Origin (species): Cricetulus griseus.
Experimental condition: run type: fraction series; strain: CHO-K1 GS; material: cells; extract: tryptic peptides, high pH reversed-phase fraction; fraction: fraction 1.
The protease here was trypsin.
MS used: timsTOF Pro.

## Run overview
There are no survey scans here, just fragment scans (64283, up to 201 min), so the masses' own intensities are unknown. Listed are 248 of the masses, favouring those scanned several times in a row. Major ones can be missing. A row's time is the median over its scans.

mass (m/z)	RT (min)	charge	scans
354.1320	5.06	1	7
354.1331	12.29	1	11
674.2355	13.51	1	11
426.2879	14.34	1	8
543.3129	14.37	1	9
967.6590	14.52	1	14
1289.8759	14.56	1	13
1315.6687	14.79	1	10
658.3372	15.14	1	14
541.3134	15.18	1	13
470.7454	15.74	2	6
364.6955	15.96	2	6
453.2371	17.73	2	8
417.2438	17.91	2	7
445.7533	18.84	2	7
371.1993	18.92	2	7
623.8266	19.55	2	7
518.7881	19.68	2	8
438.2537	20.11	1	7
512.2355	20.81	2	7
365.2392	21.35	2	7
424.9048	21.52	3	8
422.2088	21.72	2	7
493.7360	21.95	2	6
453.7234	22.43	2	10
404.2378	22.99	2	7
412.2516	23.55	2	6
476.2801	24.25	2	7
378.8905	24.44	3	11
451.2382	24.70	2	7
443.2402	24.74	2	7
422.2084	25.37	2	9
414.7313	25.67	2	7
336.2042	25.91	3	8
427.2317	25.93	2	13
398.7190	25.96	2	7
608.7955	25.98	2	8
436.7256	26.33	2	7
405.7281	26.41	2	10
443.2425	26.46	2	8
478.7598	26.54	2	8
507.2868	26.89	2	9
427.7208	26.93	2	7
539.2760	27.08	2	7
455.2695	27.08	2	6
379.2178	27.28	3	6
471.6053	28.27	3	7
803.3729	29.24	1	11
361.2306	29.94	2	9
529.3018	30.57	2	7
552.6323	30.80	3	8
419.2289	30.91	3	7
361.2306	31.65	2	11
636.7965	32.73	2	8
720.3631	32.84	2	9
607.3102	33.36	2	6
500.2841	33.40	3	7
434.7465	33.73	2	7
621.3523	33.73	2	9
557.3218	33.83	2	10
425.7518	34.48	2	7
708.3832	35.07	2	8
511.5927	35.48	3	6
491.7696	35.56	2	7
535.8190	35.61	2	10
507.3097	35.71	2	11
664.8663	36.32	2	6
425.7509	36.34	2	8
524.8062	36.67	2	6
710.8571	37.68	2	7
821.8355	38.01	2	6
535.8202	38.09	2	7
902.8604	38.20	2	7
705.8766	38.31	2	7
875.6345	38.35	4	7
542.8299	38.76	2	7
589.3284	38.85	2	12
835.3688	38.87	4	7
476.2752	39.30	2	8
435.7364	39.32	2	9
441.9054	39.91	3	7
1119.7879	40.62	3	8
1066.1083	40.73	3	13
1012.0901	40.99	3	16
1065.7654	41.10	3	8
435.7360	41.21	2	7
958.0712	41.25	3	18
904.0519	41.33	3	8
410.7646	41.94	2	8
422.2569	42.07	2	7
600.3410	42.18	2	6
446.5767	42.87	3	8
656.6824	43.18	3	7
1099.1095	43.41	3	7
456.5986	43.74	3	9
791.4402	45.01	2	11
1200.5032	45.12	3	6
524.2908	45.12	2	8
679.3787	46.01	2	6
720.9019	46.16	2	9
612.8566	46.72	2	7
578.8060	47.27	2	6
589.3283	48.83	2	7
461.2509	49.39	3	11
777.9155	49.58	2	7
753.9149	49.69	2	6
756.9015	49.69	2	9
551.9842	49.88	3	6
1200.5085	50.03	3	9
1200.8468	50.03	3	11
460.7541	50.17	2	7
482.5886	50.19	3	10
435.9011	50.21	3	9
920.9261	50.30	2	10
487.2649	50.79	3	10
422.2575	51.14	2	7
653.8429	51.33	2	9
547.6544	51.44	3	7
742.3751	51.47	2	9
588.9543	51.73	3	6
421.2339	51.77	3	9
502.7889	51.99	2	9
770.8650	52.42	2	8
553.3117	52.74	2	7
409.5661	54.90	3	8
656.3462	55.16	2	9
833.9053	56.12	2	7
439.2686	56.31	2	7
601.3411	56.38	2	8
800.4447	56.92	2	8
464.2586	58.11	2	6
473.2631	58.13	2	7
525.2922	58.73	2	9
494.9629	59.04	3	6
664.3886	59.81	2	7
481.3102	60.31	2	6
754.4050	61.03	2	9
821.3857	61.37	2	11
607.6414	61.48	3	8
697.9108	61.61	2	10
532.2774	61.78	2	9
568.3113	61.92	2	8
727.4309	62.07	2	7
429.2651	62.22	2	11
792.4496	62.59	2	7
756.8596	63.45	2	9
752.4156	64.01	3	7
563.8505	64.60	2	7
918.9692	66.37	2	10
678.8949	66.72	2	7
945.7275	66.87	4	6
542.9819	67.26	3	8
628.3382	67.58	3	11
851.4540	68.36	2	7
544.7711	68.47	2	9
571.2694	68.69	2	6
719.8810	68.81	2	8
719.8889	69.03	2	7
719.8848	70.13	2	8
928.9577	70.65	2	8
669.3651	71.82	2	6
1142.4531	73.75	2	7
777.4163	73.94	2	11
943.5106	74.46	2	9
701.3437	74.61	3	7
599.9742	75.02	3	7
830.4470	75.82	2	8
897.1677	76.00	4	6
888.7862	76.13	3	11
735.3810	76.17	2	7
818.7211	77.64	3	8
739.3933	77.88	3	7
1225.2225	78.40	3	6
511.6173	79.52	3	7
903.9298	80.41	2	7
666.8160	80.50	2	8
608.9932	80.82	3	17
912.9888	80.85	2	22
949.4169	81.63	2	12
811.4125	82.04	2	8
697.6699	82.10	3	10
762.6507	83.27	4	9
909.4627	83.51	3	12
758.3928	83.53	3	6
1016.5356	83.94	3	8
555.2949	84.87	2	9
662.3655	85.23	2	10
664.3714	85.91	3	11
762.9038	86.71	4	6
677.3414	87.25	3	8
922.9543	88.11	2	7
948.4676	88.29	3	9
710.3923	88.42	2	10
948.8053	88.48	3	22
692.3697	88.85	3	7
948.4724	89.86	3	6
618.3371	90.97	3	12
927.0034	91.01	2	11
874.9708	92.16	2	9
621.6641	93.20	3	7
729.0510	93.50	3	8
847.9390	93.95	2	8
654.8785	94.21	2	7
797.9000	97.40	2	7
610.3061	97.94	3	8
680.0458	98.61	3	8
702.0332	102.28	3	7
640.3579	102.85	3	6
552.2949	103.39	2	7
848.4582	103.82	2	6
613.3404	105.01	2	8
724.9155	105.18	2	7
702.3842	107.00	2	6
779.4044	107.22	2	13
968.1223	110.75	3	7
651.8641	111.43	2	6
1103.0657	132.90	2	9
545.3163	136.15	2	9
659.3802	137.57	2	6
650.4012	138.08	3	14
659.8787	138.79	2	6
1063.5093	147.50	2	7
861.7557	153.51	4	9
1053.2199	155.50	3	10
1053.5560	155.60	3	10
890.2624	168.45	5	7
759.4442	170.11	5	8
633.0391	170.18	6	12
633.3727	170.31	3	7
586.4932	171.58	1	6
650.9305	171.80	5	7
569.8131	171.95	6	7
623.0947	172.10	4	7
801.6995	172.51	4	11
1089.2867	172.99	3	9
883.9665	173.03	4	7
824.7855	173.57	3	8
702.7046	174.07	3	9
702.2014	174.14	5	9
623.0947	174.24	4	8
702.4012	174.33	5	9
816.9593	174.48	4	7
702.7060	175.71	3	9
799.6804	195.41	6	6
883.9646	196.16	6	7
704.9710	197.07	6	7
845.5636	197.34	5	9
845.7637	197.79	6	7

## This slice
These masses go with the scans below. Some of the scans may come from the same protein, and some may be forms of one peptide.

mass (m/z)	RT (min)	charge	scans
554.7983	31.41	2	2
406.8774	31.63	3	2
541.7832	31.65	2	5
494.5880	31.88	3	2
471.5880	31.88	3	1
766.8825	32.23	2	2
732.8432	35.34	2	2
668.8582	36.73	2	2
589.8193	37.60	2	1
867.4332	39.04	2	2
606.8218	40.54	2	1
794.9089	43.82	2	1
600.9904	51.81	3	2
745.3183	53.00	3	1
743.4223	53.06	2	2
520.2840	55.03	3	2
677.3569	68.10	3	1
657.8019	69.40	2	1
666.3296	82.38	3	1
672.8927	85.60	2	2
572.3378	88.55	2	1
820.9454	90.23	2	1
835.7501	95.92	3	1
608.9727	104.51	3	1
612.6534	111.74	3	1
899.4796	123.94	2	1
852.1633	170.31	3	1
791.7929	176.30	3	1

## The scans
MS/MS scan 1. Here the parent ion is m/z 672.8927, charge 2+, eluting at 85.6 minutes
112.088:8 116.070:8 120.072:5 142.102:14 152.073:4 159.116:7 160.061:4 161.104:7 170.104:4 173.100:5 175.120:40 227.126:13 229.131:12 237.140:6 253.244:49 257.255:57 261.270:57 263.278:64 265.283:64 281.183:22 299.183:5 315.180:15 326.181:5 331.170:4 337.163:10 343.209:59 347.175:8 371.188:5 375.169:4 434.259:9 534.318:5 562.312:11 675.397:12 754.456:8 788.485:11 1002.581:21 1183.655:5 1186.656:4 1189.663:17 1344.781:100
Possible sequences:
1) (+304.21)-EGAIIVDPAR | almost certain
Source protein: Protein unc-45 homolog A (Unc45a, A0A9J7FQL1)
Marked peaks:
m/z 112.088: imm(R-17)
m/z 175.120: y1
m/z 229.131: y2-17
m/z 326.181: y3-17
m/z 343.209: y3
m/z 434.259: b1
m/z 534.318: a3
m/z 562.312: b3
m/z 675.397: b4
m/z 788.485: b5
m/z 1002.581: b7
m/z 1344.781: precursor

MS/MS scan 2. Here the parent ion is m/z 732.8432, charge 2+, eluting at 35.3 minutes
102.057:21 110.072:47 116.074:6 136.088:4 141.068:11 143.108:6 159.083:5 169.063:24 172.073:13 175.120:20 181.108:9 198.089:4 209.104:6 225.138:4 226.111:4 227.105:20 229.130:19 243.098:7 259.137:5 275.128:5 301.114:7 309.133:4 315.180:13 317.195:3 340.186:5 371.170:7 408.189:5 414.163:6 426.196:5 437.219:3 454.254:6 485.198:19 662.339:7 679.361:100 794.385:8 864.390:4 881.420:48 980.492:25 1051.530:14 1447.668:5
Possible sequences:
1) (+42.01)-AEGNAVSDPQHAAR | almost certain
Source protein: Gigaxonin (Gan, A0A8C2LRT7)
Marked peaks:
m/z 110.072: imm(H)
m/z 172.073: int GN
m/z 175.120: y1
m/z 181.108: int HA-28
m/z 209.104: int HA
m/z 229.130: y2-17
m/z 243.098: b2
m/z 301.114: int EGN
m/z 317.195: y3
m/z 414.163: b4
m/z 437.219: y4-17
m/z 454.254: y4
m/z 485.198: b5
m/z 662.339: y6-17
m/z 679.361: y6
m/z 794.385: y7
m/z 864.390: y8-17
m/z 881.420: y8
m/z 980.492: y9
m/z 1051.530: y10

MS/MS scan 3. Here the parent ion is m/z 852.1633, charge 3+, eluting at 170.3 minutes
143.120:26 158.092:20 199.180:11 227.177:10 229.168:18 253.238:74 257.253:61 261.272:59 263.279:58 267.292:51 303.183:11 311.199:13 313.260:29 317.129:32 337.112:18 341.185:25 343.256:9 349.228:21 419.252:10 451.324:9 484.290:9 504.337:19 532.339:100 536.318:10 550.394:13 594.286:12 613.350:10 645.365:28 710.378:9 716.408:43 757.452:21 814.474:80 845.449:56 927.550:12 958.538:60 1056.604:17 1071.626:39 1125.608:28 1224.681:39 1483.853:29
Possible sequences:
1) (+304.21)-NIPQGLESVQILLEANATALR | highly likely
Source protein: Midasin (Mdn1, A0A9J7FJL6)
Marked peaks:
m/z 158.092: y1-17
m/z 199.180: int IL-28
m/z 227.177: int IL
m/z 419.252: b1
m/z 504.337: a2
m/z 532.339: b2
m/z 536.318: y10^2
m/z 645.365: y6
m/z 716.408: y7
m/z 757.452: b4
m/z 814.474: b5
m/z 845.449: y8
m/z 927.550: b6
m/z 958.538: y9
m/z 1056.604: b7
m/z 1071.626: y10
m/z 1125.608: b8-18
m/z 1224.681: b9-18
m/z 1483.853: b11

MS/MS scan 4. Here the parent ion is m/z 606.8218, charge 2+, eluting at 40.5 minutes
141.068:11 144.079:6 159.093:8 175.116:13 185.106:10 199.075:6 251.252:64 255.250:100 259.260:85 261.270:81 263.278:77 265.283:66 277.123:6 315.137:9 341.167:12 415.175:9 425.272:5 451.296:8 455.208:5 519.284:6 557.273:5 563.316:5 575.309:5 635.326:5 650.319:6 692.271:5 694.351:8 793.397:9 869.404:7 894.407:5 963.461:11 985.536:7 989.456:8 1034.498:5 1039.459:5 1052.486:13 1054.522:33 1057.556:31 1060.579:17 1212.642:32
Possible sequences:
1) (+304.21)-DTEISSTR | less likely
Source protein: Sarcolemmal membrane-associated protein (Slmap, A0A8C2N259), if the peptide is right
Marked peaks:
m/z 175.116: y1
m/z 563.316: y5
m/z 650.319: b3
m/z 793.397: y7
m/z 1212.642: precursor

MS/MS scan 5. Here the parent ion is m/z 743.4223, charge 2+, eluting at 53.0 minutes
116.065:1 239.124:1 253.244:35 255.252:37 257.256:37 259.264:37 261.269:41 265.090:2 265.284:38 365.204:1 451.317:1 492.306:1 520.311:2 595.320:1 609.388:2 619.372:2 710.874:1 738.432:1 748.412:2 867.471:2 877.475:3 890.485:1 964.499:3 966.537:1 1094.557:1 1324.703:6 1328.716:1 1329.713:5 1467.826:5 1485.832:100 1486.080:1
Possible sequences:
1) (+304.21)-SQVEESAK(+304.21) | highly likely
Source protein: Sarcolemmal membrane-associated protein (Slmap, A0A8C2N259)
Marked peaks:
m/z 451.317: y1
m/z 492.306: a2
m/z 520.311: b2
m/z 609.388: y3
m/z 619.372: b3
m/z 738.432: y4
m/z 748.412: b4
m/z 867.471: y5
m/z 877.475: b5
m/z 964.499: b6
m/z 966.537: y6
m/z 1485.832: precursor

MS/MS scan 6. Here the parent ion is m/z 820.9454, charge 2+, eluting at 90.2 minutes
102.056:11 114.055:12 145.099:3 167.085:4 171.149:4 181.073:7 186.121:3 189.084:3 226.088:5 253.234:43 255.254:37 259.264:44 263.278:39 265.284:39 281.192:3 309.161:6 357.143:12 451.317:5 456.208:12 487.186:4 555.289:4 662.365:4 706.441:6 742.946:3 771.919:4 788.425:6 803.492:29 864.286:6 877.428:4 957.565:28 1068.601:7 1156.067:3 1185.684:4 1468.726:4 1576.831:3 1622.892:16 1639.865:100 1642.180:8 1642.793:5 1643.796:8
Possible sequences:
1) (+42.01)-AENVVEPGPPSAK(+304.21) | almost certain
Source protein: histone acetyltransferase (Ep300, G3I534)
Marked peaks:
m/z 102.056: imm(E)
m/z 114.055: b1
m/z 357.143: b3
m/z 451.317: y1
m/z 456.208: b4
m/z 706.441: y4
m/z 803.492: y5
m/z 957.565: y7
m/z 1068.601: y8-18
m/z 1185.684: y9

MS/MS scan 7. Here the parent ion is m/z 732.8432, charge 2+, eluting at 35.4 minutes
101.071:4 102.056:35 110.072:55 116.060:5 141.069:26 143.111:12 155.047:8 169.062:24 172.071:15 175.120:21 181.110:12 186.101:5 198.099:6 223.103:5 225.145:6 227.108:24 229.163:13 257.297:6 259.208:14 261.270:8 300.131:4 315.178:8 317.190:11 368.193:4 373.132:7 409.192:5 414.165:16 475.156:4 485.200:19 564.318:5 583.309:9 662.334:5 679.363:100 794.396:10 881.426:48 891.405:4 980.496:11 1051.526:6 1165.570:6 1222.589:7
Same precursor as scan 2 and at about the same time. Recurring here: scan 2's b5, y1, y3, y6, y7, y8, y9 and y10.
Possible sequences:
1) (+42.01)-AEGNAVSDPQHAAR | almost certain
Source protein: Gigaxonin (Gan, A0A8C2LRT7)
Marked peaks:
m/z 101.071: imm(Q)
m/z 102.056: imm(E)
m/z 110.072: imm(H)
m/z 172.071: int GN
m/z 175.120: y1
m/z 317.190: y3
m/z 414.165: b4
m/z 485.200: b5
m/z 662.334: y6-17
m/z 679.363: y6
m/z 794.396: y7
m/z 881.426: y8
m/z 980.496: y9
m/z 1051.526: y10
m/z 1165.570: y11
m/z 1222.589: y12

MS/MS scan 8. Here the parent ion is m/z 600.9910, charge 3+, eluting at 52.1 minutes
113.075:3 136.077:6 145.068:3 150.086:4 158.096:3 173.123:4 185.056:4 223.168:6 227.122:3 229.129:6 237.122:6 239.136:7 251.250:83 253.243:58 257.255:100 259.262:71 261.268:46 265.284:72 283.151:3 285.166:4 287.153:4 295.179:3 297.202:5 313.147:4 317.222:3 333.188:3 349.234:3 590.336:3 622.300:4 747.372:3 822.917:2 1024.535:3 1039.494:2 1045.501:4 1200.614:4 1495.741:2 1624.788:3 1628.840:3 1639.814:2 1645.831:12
Possible sequences:
1) (+304.21)-SDDNRESLEK(+304.21) | about even
Source protein: UMP-CMP kinase (Cmpk1, A0A9J7FEN5), if the peptide is right
Marked peaks:
m/z 590.336: y7^2
m/z 622.300: b3

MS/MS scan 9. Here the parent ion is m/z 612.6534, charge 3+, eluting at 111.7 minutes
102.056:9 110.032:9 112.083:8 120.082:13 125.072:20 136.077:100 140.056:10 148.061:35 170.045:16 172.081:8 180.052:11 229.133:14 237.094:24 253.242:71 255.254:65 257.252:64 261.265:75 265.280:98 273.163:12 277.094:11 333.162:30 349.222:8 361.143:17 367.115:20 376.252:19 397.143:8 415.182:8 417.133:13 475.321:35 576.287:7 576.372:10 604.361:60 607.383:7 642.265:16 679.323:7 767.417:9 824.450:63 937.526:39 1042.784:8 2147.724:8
Possible sequences:
1) (+304.21)-AVEYGLIQPNQNGE | almost certain
Source protein: Protein unc-45 homolog A (Unc45a, A0A9J7FQL1)
Marked peaks:
m/z 102.056: imm(E)
m/z 136.077: imm(Y)
m/z 148.061: y1
m/z 376.252: b1
m/z 475.321: b2
m/z 576.372: a3
m/z 604.361: b3
m/z 767.417: b4
m/z 824.450: b5
m/z 937.526: b6

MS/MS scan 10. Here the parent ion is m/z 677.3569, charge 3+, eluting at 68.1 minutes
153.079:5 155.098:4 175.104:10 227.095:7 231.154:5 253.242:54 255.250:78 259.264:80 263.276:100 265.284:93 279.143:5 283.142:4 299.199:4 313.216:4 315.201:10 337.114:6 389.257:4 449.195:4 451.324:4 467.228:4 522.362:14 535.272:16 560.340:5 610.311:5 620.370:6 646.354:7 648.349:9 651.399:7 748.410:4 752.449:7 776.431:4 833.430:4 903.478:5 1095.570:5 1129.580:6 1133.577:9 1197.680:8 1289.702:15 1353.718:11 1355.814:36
Possible sequences:
1) (+304.21)-DDLQGTQSETEAK(+304.21) | highly likely
Source protein: Sarcolemmal membrane-associated protein (Slmap, A0A8C2N259)
Marked peaks:
m/z 451.324: y1
m/z 522.362: y2
m/z 535.272: b2
m/z 648.349: b3
m/z 651.399: y3
m/z 748.410: y11^2
m/z 752.449: y4
m/z 833.430: b5

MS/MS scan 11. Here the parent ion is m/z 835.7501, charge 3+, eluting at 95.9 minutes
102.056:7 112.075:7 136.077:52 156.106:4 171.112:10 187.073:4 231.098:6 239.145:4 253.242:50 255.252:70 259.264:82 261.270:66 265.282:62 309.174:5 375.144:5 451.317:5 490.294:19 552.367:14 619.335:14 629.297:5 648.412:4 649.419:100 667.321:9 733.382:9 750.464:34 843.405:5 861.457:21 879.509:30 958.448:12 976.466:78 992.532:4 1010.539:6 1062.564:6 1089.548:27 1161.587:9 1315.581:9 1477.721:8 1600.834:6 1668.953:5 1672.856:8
Possible sequences:
1) (+304.21)-GQENQDIADGYMETPTK(+304.21) | almost certain
Source protein: Protein AHNAK2 isoform X2 (Ahnak2, A0A9J7FZR3)
Marked peaks:
m/z 102.056: imm(E)
m/z 136.077: imm(Y)
m/z 187.073: int AD
m/z 231.098: int ET
m/z 451.317: y1
m/z 490.294: b2
m/z 552.367: y2
m/z 619.335: b3
m/z 649.419: y3
m/z 733.382: b4
m/z 750.464: y4
m/z 879.509: y5
m/z 958.448: b6-18
m/z 976.466: b6
m/z 992.532: y6-18
m/z 1089.548: b7

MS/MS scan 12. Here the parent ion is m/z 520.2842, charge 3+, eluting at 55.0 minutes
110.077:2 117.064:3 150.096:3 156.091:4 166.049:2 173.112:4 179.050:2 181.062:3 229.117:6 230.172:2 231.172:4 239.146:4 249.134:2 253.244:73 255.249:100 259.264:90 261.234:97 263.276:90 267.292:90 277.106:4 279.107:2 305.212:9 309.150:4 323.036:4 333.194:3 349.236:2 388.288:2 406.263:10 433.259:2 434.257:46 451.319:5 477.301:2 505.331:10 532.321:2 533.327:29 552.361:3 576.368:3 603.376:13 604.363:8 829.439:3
Possible sequences:
1) (+304.21)-EVAQDC(+57.02)TK(+304.21) | highly likely
Source protein: Mitochondrial import receptor subunit TOM70 (A0A8C2L7S6)
Marked peaks:
m/z 305.212: intact tag
m/z 406.263: a1
m/z 434.257: b1
m/z 451.319: y1
m/z 505.331: a2
m/z 533.327: b2
m/z 552.361: y2
m/z 576.368: a3
m/z 604.363: b3
m/z 829.439: b5-18

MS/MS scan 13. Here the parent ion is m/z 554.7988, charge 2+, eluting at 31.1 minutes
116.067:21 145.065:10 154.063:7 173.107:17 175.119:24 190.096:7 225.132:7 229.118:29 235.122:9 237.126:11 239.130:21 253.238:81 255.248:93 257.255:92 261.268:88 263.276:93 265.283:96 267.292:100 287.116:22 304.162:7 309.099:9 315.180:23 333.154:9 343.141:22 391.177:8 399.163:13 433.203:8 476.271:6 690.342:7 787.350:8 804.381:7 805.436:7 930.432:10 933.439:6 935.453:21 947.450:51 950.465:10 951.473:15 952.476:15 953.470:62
Possible sequences:
1) (+304.21)-NGSIEER | more likely than not
2) (+304.21)-NGSLEER | less likely
Source protein: Methionine synthase (Mtr, G3HWD4)
Marked peaks, taking the likeliest candidate:
m/z 175.119: y1
m/z 304.162: y2
m/z 433.203: y3
m/z 690.342: y6
m/z 805.436: b5

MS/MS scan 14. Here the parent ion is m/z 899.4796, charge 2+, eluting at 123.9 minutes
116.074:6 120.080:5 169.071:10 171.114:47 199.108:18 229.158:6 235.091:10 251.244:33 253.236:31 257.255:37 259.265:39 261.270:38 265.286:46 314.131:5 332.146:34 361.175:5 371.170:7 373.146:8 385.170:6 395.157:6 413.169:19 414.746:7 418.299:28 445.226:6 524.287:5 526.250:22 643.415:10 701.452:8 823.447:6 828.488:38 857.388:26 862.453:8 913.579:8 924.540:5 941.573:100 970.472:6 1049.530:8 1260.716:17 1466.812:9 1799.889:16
Possible sequences:
1) (+304.21)-LPQGQLPEGELPTD | almost certain
Source protein: Protein AHNAK2 isoform X2 (Ahnak2, A0A9J7FZR3)
Marked peaks:
m/z 235.091: y2
m/z 314.131: y3-18
m/z 332.146: y3
m/z 413.169: int PEGE
m/z 418.299: b1
m/z 445.226: y4
m/z 526.250: int PEGEL
m/z 643.415: b3
m/z 828.488: b5
m/z 857.388: y8
m/z 913.579: a6
m/z 924.540: b6-17
m/z 941.573: b6
m/z 970.472: y9
m/z 1466.812: b11

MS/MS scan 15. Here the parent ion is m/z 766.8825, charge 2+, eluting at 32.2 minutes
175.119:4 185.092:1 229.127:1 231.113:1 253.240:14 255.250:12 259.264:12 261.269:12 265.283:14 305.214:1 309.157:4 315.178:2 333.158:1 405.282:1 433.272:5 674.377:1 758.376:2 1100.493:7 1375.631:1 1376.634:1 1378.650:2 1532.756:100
Possible sequences:
1) (+304.21)-QPSGPGEQASDR | highly likely
Source protein: Midasin (Mdn1, A0A9J7FJL6)
Marked peaks:
m/z 175.119: y1
m/z 305.214: intact tag
m/z 405.282: a1
m/z 433.272: b1
m/z 674.377: b4
m/z 758.376: precursor-17^2
m/z 1100.493: y11
m/z 1532.756: precursor

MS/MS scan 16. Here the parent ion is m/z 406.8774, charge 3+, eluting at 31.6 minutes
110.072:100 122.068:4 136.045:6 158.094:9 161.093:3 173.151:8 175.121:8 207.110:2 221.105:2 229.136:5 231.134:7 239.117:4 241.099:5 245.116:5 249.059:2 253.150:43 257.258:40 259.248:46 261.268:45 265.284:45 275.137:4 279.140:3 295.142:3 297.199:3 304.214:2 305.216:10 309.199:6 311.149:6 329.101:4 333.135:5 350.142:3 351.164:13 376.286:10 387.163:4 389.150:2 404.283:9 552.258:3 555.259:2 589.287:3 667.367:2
Possible sequences:
1) (+304.21)-VMDQEHR | more likely than not
Source protein: WD repeat-containing protein 46 (Wdr46, A0A9J7J6X9), if the peptide is right
Marked peaks:
m/z 110.072: imm(H)
m/z 158.094: y1-17
m/z 175.121: y1
m/z 305.216: intact tag
m/z 376.286: a1
m/z 404.283: b1
m/z 552.258: y4-17

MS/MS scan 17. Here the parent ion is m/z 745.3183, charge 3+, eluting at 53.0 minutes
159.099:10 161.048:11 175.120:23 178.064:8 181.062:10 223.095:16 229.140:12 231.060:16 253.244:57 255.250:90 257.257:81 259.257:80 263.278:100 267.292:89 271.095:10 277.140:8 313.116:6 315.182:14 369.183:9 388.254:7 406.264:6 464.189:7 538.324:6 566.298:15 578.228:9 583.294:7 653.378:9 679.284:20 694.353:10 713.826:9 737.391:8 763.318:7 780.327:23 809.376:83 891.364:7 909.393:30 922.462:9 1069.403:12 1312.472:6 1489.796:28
Possible sequences:
1) (+304.21)-TC(+57.02)QDINEC(+57.02)ETTNEC(+57.02)R | almost certain
Source protein: EGF-containing fibulin-like extracellular matrix protein 1 (Efemp1, A0A9J7EZM5)
Marked peaks:
m/z 175.120: y1
m/z 406.264: b1
m/z 464.189: y3
m/z 566.298: b2
m/z 578.228: y4
m/z 679.284: y5
m/z 694.353: b3
m/z 763.318: y6-17
m/z 780.327: y6
m/z 809.376: b4
m/z 891.364: y7-18
m/z 922.462: b5
m/z 1069.403: y8
m/z 1312.472: y10

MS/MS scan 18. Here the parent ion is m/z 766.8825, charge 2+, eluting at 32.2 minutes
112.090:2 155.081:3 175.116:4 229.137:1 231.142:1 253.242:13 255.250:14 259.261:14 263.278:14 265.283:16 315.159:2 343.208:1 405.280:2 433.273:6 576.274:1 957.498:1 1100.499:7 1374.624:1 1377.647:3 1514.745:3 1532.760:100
Possible sequences:
1) (+304.21)-QPSGPGEQASDR | highly likely
Source protein: Midasin (Mdn1, A0A9J7FJL6)
Marked peaks:
m/z 405.280: a1
m/z 433.273: b1
m/z 576.274: y5
m/z 957.498: b7
m/z 1100.499: y11
m/z 1532.760: precursor

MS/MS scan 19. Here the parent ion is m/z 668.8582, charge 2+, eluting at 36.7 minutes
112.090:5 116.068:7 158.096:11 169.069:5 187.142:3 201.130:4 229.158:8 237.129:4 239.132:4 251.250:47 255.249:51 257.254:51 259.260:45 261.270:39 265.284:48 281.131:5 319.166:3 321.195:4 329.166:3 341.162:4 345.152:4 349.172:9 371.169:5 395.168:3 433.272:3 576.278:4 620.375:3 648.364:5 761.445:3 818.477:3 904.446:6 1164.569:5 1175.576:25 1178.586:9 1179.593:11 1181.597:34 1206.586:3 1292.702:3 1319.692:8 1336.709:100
Possible sequences:
1) (+304.21)-QNTLGQESR | highly likely
Source protein: Protein AHNAK2 isoform X2 (Ahnak2, A0A9J7FZR3)
Marked peaks:
m/z 433.272: b1
m/z 576.278: y5
m/z 620.375: a3
m/z 648.364: b3
m/z 761.445: b4
m/z 818.477: b5
m/z 904.446: y8
m/z 1336.709: precursor

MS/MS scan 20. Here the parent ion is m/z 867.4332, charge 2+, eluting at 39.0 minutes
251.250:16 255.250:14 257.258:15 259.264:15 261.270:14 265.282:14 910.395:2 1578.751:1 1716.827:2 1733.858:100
Possible sequences:
1) (+304.21)-SC(+57.02)NEDGNTTK(+304.21) | about even
Source protein: Midasin (Mdn1, A0A9J7FJL6), if the peptide is right
Marked peaks:
m/z 910.395: b5
m/z 1733.858: precursor

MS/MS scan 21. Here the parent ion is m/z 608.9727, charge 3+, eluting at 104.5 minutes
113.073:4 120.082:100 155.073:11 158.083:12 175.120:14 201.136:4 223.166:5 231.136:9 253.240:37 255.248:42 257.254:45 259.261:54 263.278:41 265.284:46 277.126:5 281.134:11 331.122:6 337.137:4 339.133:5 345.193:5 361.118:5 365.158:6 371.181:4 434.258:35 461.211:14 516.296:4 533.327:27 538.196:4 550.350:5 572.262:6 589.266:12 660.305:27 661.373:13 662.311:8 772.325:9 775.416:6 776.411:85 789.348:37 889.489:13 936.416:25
Possible sequences:
1) (+304.21)-EVQDLFEAQGNDR | almost certain
Source protein: Protein unc-45 homolog A (Unc45a, A0A9J7FQL1)
Marked peaks:
m/z 120.082: imm(F)
m/z 175.120: y1
m/z 434.258: b1
m/z 461.211: y4
m/z 533.327: b2
m/z 589.266: y5
m/z 660.305: y6
m/z 661.373: b3
m/z 772.325: y7-17
m/z 776.411: b4
m/z 789.348: y7
m/z 889.489: b5
m/z 936.416: y8

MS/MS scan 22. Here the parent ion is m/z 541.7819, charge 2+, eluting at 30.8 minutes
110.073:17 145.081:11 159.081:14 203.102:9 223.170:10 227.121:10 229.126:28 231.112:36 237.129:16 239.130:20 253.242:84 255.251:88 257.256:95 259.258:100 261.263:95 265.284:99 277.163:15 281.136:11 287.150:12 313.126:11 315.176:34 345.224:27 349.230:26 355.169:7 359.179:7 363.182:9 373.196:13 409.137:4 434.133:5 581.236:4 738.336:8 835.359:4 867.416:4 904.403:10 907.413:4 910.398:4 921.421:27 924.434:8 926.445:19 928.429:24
Possible sequences:
1) (+304.21)-C(+57.02)SADVAR | about even
Source protein: Methionine synthase (Mtr, G3HWD4), if the peptide is right
Marked peaks:
m/z 229.126: y2-17
m/z 345.224: y3
m/z 738.336: b4

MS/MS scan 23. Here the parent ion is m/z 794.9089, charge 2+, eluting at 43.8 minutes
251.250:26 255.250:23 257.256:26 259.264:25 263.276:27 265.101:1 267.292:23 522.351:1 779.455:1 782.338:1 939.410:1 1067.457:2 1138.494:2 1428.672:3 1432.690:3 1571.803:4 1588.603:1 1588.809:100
Possible sequences:
1) (+304.21)-DAENDSMAK(+304.21) | about even
Source protein: Formin-like 1 (A0A8C2MPC9), if the peptide is right
Marked peaks:
m/z 522.351: y2
m/z 1067.457: b7
m/z 1138.494: b8
m/z 1588.809: precursor

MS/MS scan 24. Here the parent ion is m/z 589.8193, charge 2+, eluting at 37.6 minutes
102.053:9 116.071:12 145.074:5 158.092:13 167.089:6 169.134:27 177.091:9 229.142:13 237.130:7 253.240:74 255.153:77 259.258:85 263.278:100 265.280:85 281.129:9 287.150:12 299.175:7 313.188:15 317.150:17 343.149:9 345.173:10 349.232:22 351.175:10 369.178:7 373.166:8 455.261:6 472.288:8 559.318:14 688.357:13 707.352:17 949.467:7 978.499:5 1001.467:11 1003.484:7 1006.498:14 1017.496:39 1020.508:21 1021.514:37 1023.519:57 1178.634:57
Possible sequences:
1) (+304.21)-GEESPVTR | highly likely
Source protein: Protein unc-45 homolog A (Unc45a, A0A9J7FQL1)
Marked peaks:
m/z 158.092: y1-17
m/z 455.261: y4-17
m/z 472.288: y4
m/z 559.318: y5
m/z 688.357: y6
m/z 707.352: b4
m/z 1178.634: precursor

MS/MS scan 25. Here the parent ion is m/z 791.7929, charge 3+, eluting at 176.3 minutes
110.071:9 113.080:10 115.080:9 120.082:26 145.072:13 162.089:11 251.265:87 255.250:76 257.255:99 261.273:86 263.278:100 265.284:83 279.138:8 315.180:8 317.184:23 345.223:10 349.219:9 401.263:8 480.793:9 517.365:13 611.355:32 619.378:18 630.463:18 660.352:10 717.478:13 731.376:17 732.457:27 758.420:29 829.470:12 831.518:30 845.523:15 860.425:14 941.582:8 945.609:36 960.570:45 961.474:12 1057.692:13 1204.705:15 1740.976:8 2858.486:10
Possible sequences:
1) (+304.21)-VLISNLLELLTEAGVSGQGR | highly likely
Source protein: Protein unc-45 homolog A (Unc45a, A0A9J7FQL1)
Marked peaks:
m/z 517.365: b2
m/z 630.463: b3
m/z 660.352: y7
m/z 717.478: b4
m/z 731.376: y8
m/z 831.518: b5
m/z 860.425: y9
m/z 961.474: y10
m/z 1057.692: b7

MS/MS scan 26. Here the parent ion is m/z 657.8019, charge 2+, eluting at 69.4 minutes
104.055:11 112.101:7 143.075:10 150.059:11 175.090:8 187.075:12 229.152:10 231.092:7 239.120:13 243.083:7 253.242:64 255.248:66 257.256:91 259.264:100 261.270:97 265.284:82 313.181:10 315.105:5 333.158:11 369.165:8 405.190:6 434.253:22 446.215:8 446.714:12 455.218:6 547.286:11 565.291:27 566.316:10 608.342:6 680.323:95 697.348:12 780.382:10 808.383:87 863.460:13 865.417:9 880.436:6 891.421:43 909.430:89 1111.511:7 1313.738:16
Possible sequences:
1) (+304.21)-EMDQTMAAN | almost certain
Source protein: UMP-CMP kinase (Cmpk1, A0A9J7FEN5)
Marked peaks:
m/z 104.055: imm(M)
m/z 187.075: y2-17
m/z 434.253: b1
m/z 547.286: b2-18
m/z 565.291: b2
m/z 680.323: b3
m/z 780.382: a4
m/z 808.383: b4
m/z 891.421: b5-18
m/z 909.430: b5
m/z 1111.511: b7

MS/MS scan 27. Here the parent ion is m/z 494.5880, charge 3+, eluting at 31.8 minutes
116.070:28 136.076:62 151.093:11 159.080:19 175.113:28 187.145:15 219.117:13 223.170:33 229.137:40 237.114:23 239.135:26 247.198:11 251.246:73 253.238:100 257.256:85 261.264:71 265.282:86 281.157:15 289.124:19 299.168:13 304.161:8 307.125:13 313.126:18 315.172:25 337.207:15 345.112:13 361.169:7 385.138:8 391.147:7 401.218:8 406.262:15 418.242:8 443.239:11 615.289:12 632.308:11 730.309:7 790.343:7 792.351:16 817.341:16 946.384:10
Possible sequences:
1) (+304.21)-TLESDGDRER | highly likely
Source protein: Protein AHNAK2 isoform X2 (Ahnak2, A0A9J7FZR3)
Marked peaks:
m/z 304.161: y2
m/z 406.262: b1
m/z 443.239: y3-17
m/z 615.289: y5-17
m/z 632.308: y5
m/z 730.309: y6-17
m/z 817.341: y7-17
m/z 946.384: y8-17

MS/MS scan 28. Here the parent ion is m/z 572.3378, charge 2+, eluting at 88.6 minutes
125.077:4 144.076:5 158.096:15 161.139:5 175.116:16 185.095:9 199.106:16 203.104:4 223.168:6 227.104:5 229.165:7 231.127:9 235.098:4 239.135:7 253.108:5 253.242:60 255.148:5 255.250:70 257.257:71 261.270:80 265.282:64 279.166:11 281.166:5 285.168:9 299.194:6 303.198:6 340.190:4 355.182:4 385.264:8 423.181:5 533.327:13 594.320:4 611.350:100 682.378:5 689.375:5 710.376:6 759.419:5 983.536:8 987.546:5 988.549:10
Possible sequences:
1) (+304.21)-LDPELPR | more likely than not
Source protein: Protein AHNAK2 isoform X2 (Ahnak2, A0A9J7FZR3), if the peptide is right
Marked peaks:
m/z 175.116: y1
m/z 255.148: y2-17
m/z 355.182: y6-17^2
m/z 533.327: b2
m/z 594.320: y5-17
m/z 611.350: y5
m/z 759.419: b4

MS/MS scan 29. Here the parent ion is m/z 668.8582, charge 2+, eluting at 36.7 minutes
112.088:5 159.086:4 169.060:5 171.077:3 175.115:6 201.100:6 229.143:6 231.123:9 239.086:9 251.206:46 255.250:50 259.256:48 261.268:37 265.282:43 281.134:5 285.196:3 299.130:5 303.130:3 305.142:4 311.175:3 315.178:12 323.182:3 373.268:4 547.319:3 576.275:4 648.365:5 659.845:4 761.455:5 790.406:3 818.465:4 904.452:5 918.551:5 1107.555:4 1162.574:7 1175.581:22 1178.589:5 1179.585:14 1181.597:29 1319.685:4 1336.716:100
Same precursor as scan 19 and at about the same time. The peaks in common include scan 19's b3, b4, b5, y5 and y8.
Possible sequences:
1) (+304.21)-QNTLGQESR | highly likely
Source protein: Protein AHNAK2 isoform X2 (Ahnak2, A0A9J7FZR3)
Marked peaks:
m/z 112.088: imm(R-17)
m/z 547.319: b2
m/z 576.275: y5
m/z 648.365: b3
m/z 761.455: b4
m/z 790.406: y7
m/z 818.465: b5
m/z 904.452: y8
m/z 1336.716: precursor

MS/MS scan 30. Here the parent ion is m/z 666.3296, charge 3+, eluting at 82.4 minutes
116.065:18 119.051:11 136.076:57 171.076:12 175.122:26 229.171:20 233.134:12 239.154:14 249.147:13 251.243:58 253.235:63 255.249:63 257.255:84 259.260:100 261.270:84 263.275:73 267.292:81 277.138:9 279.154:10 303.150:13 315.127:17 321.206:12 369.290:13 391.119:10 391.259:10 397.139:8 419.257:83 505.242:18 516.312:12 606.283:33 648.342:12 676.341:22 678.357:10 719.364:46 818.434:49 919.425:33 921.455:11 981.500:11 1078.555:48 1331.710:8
Possible sequences:
1) (+304.21)-NPC(+57.02)QDPYVLTSENR | almost certain
Source protein: EGF-containing fibulin-like extracellular matrix protein 1 (Efemp1, A0A9J7EZM5)
Marked peaks:
m/z 136.076: imm(Y)
m/z 175.122: y1
m/z 391.259: a1
m/z 419.257: b1
m/z 505.242: y4
m/z 516.312: b2
m/z 606.283: y5
m/z 648.342: a3
m/z 676.341: b3
m/z 719.364: y6
m/z 818.434: y7
m/z 919.425: b5
m/z 981.500: y8
m/z 1078.555: y9

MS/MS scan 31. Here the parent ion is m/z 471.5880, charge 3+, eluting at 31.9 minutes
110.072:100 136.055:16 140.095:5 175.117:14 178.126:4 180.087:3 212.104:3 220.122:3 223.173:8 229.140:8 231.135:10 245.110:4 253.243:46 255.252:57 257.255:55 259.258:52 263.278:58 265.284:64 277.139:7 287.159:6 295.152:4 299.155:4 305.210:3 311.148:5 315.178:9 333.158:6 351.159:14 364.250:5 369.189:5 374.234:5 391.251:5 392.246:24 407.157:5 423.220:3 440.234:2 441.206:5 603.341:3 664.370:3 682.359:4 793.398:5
Possible sequences:
1) (+304.21)-SPNQELQHR | about even
Source protein: Protein unc-45 homolog A (Unc45a, A0A9J7FQL1), if the peptide is right
Marked peaks:
m/z 110.072: imm(H)
m/z 175.117: y1
m/z 212.104: y3-17^2
m/z 295.152: y2-17
m/z 305.210: intact tag
m/z 364.250: a1
m/z 392.246: b1
m/z 440.234: y3
m/z 603.341: b3
m/z 682.359: y5
m/z 793.398: y6-17

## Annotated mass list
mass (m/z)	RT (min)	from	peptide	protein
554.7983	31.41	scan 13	(+304.21)-NGSIEER (I or L uncertain)	Mtr
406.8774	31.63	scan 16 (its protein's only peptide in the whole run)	(+304.21)-VMDQEHR (uncertain)	Wdr46, if the peptide is right (rests on one peptide)
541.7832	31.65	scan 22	(+304.21)-C(+57.02)SADVAR (uncertain)	Mtr, if the peptide is right
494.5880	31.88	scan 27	(+304.21)-TLESDGDRER	Ahnak2
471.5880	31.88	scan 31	(+304.21)-SPNQELQHR (uncertain)	Unc45a, if the peptide is right
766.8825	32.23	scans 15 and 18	(+304.21)-QPSGPGEQASDR	Mdn1
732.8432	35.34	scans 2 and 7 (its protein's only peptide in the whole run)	(+42.01)-AEGNAVSDPQHAAR	Gan (rests on one peptide)
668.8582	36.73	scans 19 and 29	(+304.21)-QNTLGQESR	Ahnak2
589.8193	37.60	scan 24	(+304.21)-GEESPVTR	Unc45a
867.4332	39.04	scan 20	(+304.21)-SC(+57.02)NEDGNTTK(+304.21) (uncertain)	Mdn1, if the peptide is right
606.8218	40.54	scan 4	(+304.21)-DTEISSTR (only a guess)	Slmap, if the peptide is right
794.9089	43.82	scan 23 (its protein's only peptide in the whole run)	(+304.21)-DAENDSMAK(+304.21) (uncertain)	Formin-like 1 (A0A8C2MPC9), if the peptide is right (rests on one peptide)
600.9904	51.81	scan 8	(+304.21)-SDDNRESLEK(+304.21) (uncertain)	Cmpk1, if the peptide is right
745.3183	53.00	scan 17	(+304.21)-TC(+57.02)QDINEC(+57.02)ETTNEC(+57.02)R	Efemp1
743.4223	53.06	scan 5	(+304.21)-SQVEESAK(+304.21)	Slmap
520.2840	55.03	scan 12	(+304.21)-EVAQDC(+57.02)TK(+304.21)	Mitochondrial import receptor subunit TOM70 (A0A8C2L7S6)
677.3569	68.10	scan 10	(+304.21)-DDLQGTQSETEAK(+304.21)	Slmap
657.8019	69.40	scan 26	(+304.21)-EMDQTMAAN	Cmpk1
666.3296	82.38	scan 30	(+304.21)-NPC(+57.02)QDPYVLTSENR	Efemp1
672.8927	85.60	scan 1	(+304.21)-EGAIIVDPAR	Unc45a
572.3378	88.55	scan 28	(+304.21)-LDPELPR (uncertain)	Ahnak2, if the peptide is right
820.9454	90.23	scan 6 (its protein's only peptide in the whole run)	(+42.01)-AENVVEPGPPSAK(+304.21)	Ep300 (rests on one peptide)
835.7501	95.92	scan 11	(+304.21)-GQENQDIADGYMETPTK(+304.21)	Ahnak2
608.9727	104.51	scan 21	(+304.21)-EVQDLFEAQGNDR	Unc45a
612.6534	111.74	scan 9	(+304.21)-AVEYGLIQPNQNGE	Unc45a
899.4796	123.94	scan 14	(+304.21)-LPQGQLPEGELPTD	Ahnak2
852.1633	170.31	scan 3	(+304.21)-NIPQGLESVQILLEANATALR	Mdn1
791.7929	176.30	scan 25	(+304.21)-VLISNLLELLTEAGVSGQGR	Unc45a

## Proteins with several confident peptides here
- Scans 1, 9, 21, 24 and 25: 5 peptides of Protein unc-45 homolog A (Unc45a, A0A9J7FQL1). These scans cover residues 322-331, 335-354, 849-861, 957-964 and 973-986 of its 986 residues. Scan 31 may belong here too.
- Scans 3, 15 and 18: 2 peptides of Midasin (Mdn1, A0A9J7FJL6). These scans cover residues 278-289 and 2541-2561 of its 5586 residues. Scan 20 may belong here too.
- Scans 5 and 10: 2 peptides of Sarcolemmal membrane-associated protein (Slmap, A0A8C2N259). These scans cover residues 501-513 and 553-560 of its 845 residues. Scan 4 may belong here too.
- Scans 11, 14, 19, 27 and 29: 4 peptides of Protein AHNAK2 isoform X2 (Ahnak2, A0A9J7FZR3). These scans cover residues 213-239, 599-607 and 5220-5233 of its 6223 residues. Scan 28 may belong here too.
- Scans 17 and 30: 2 peptides of EGF-containing fibulin-like extracellular matrix protein 1 (Efemp1, A0A9J7EZM5). These scans cover residues 353-367 and 385-398 of its 515 residues.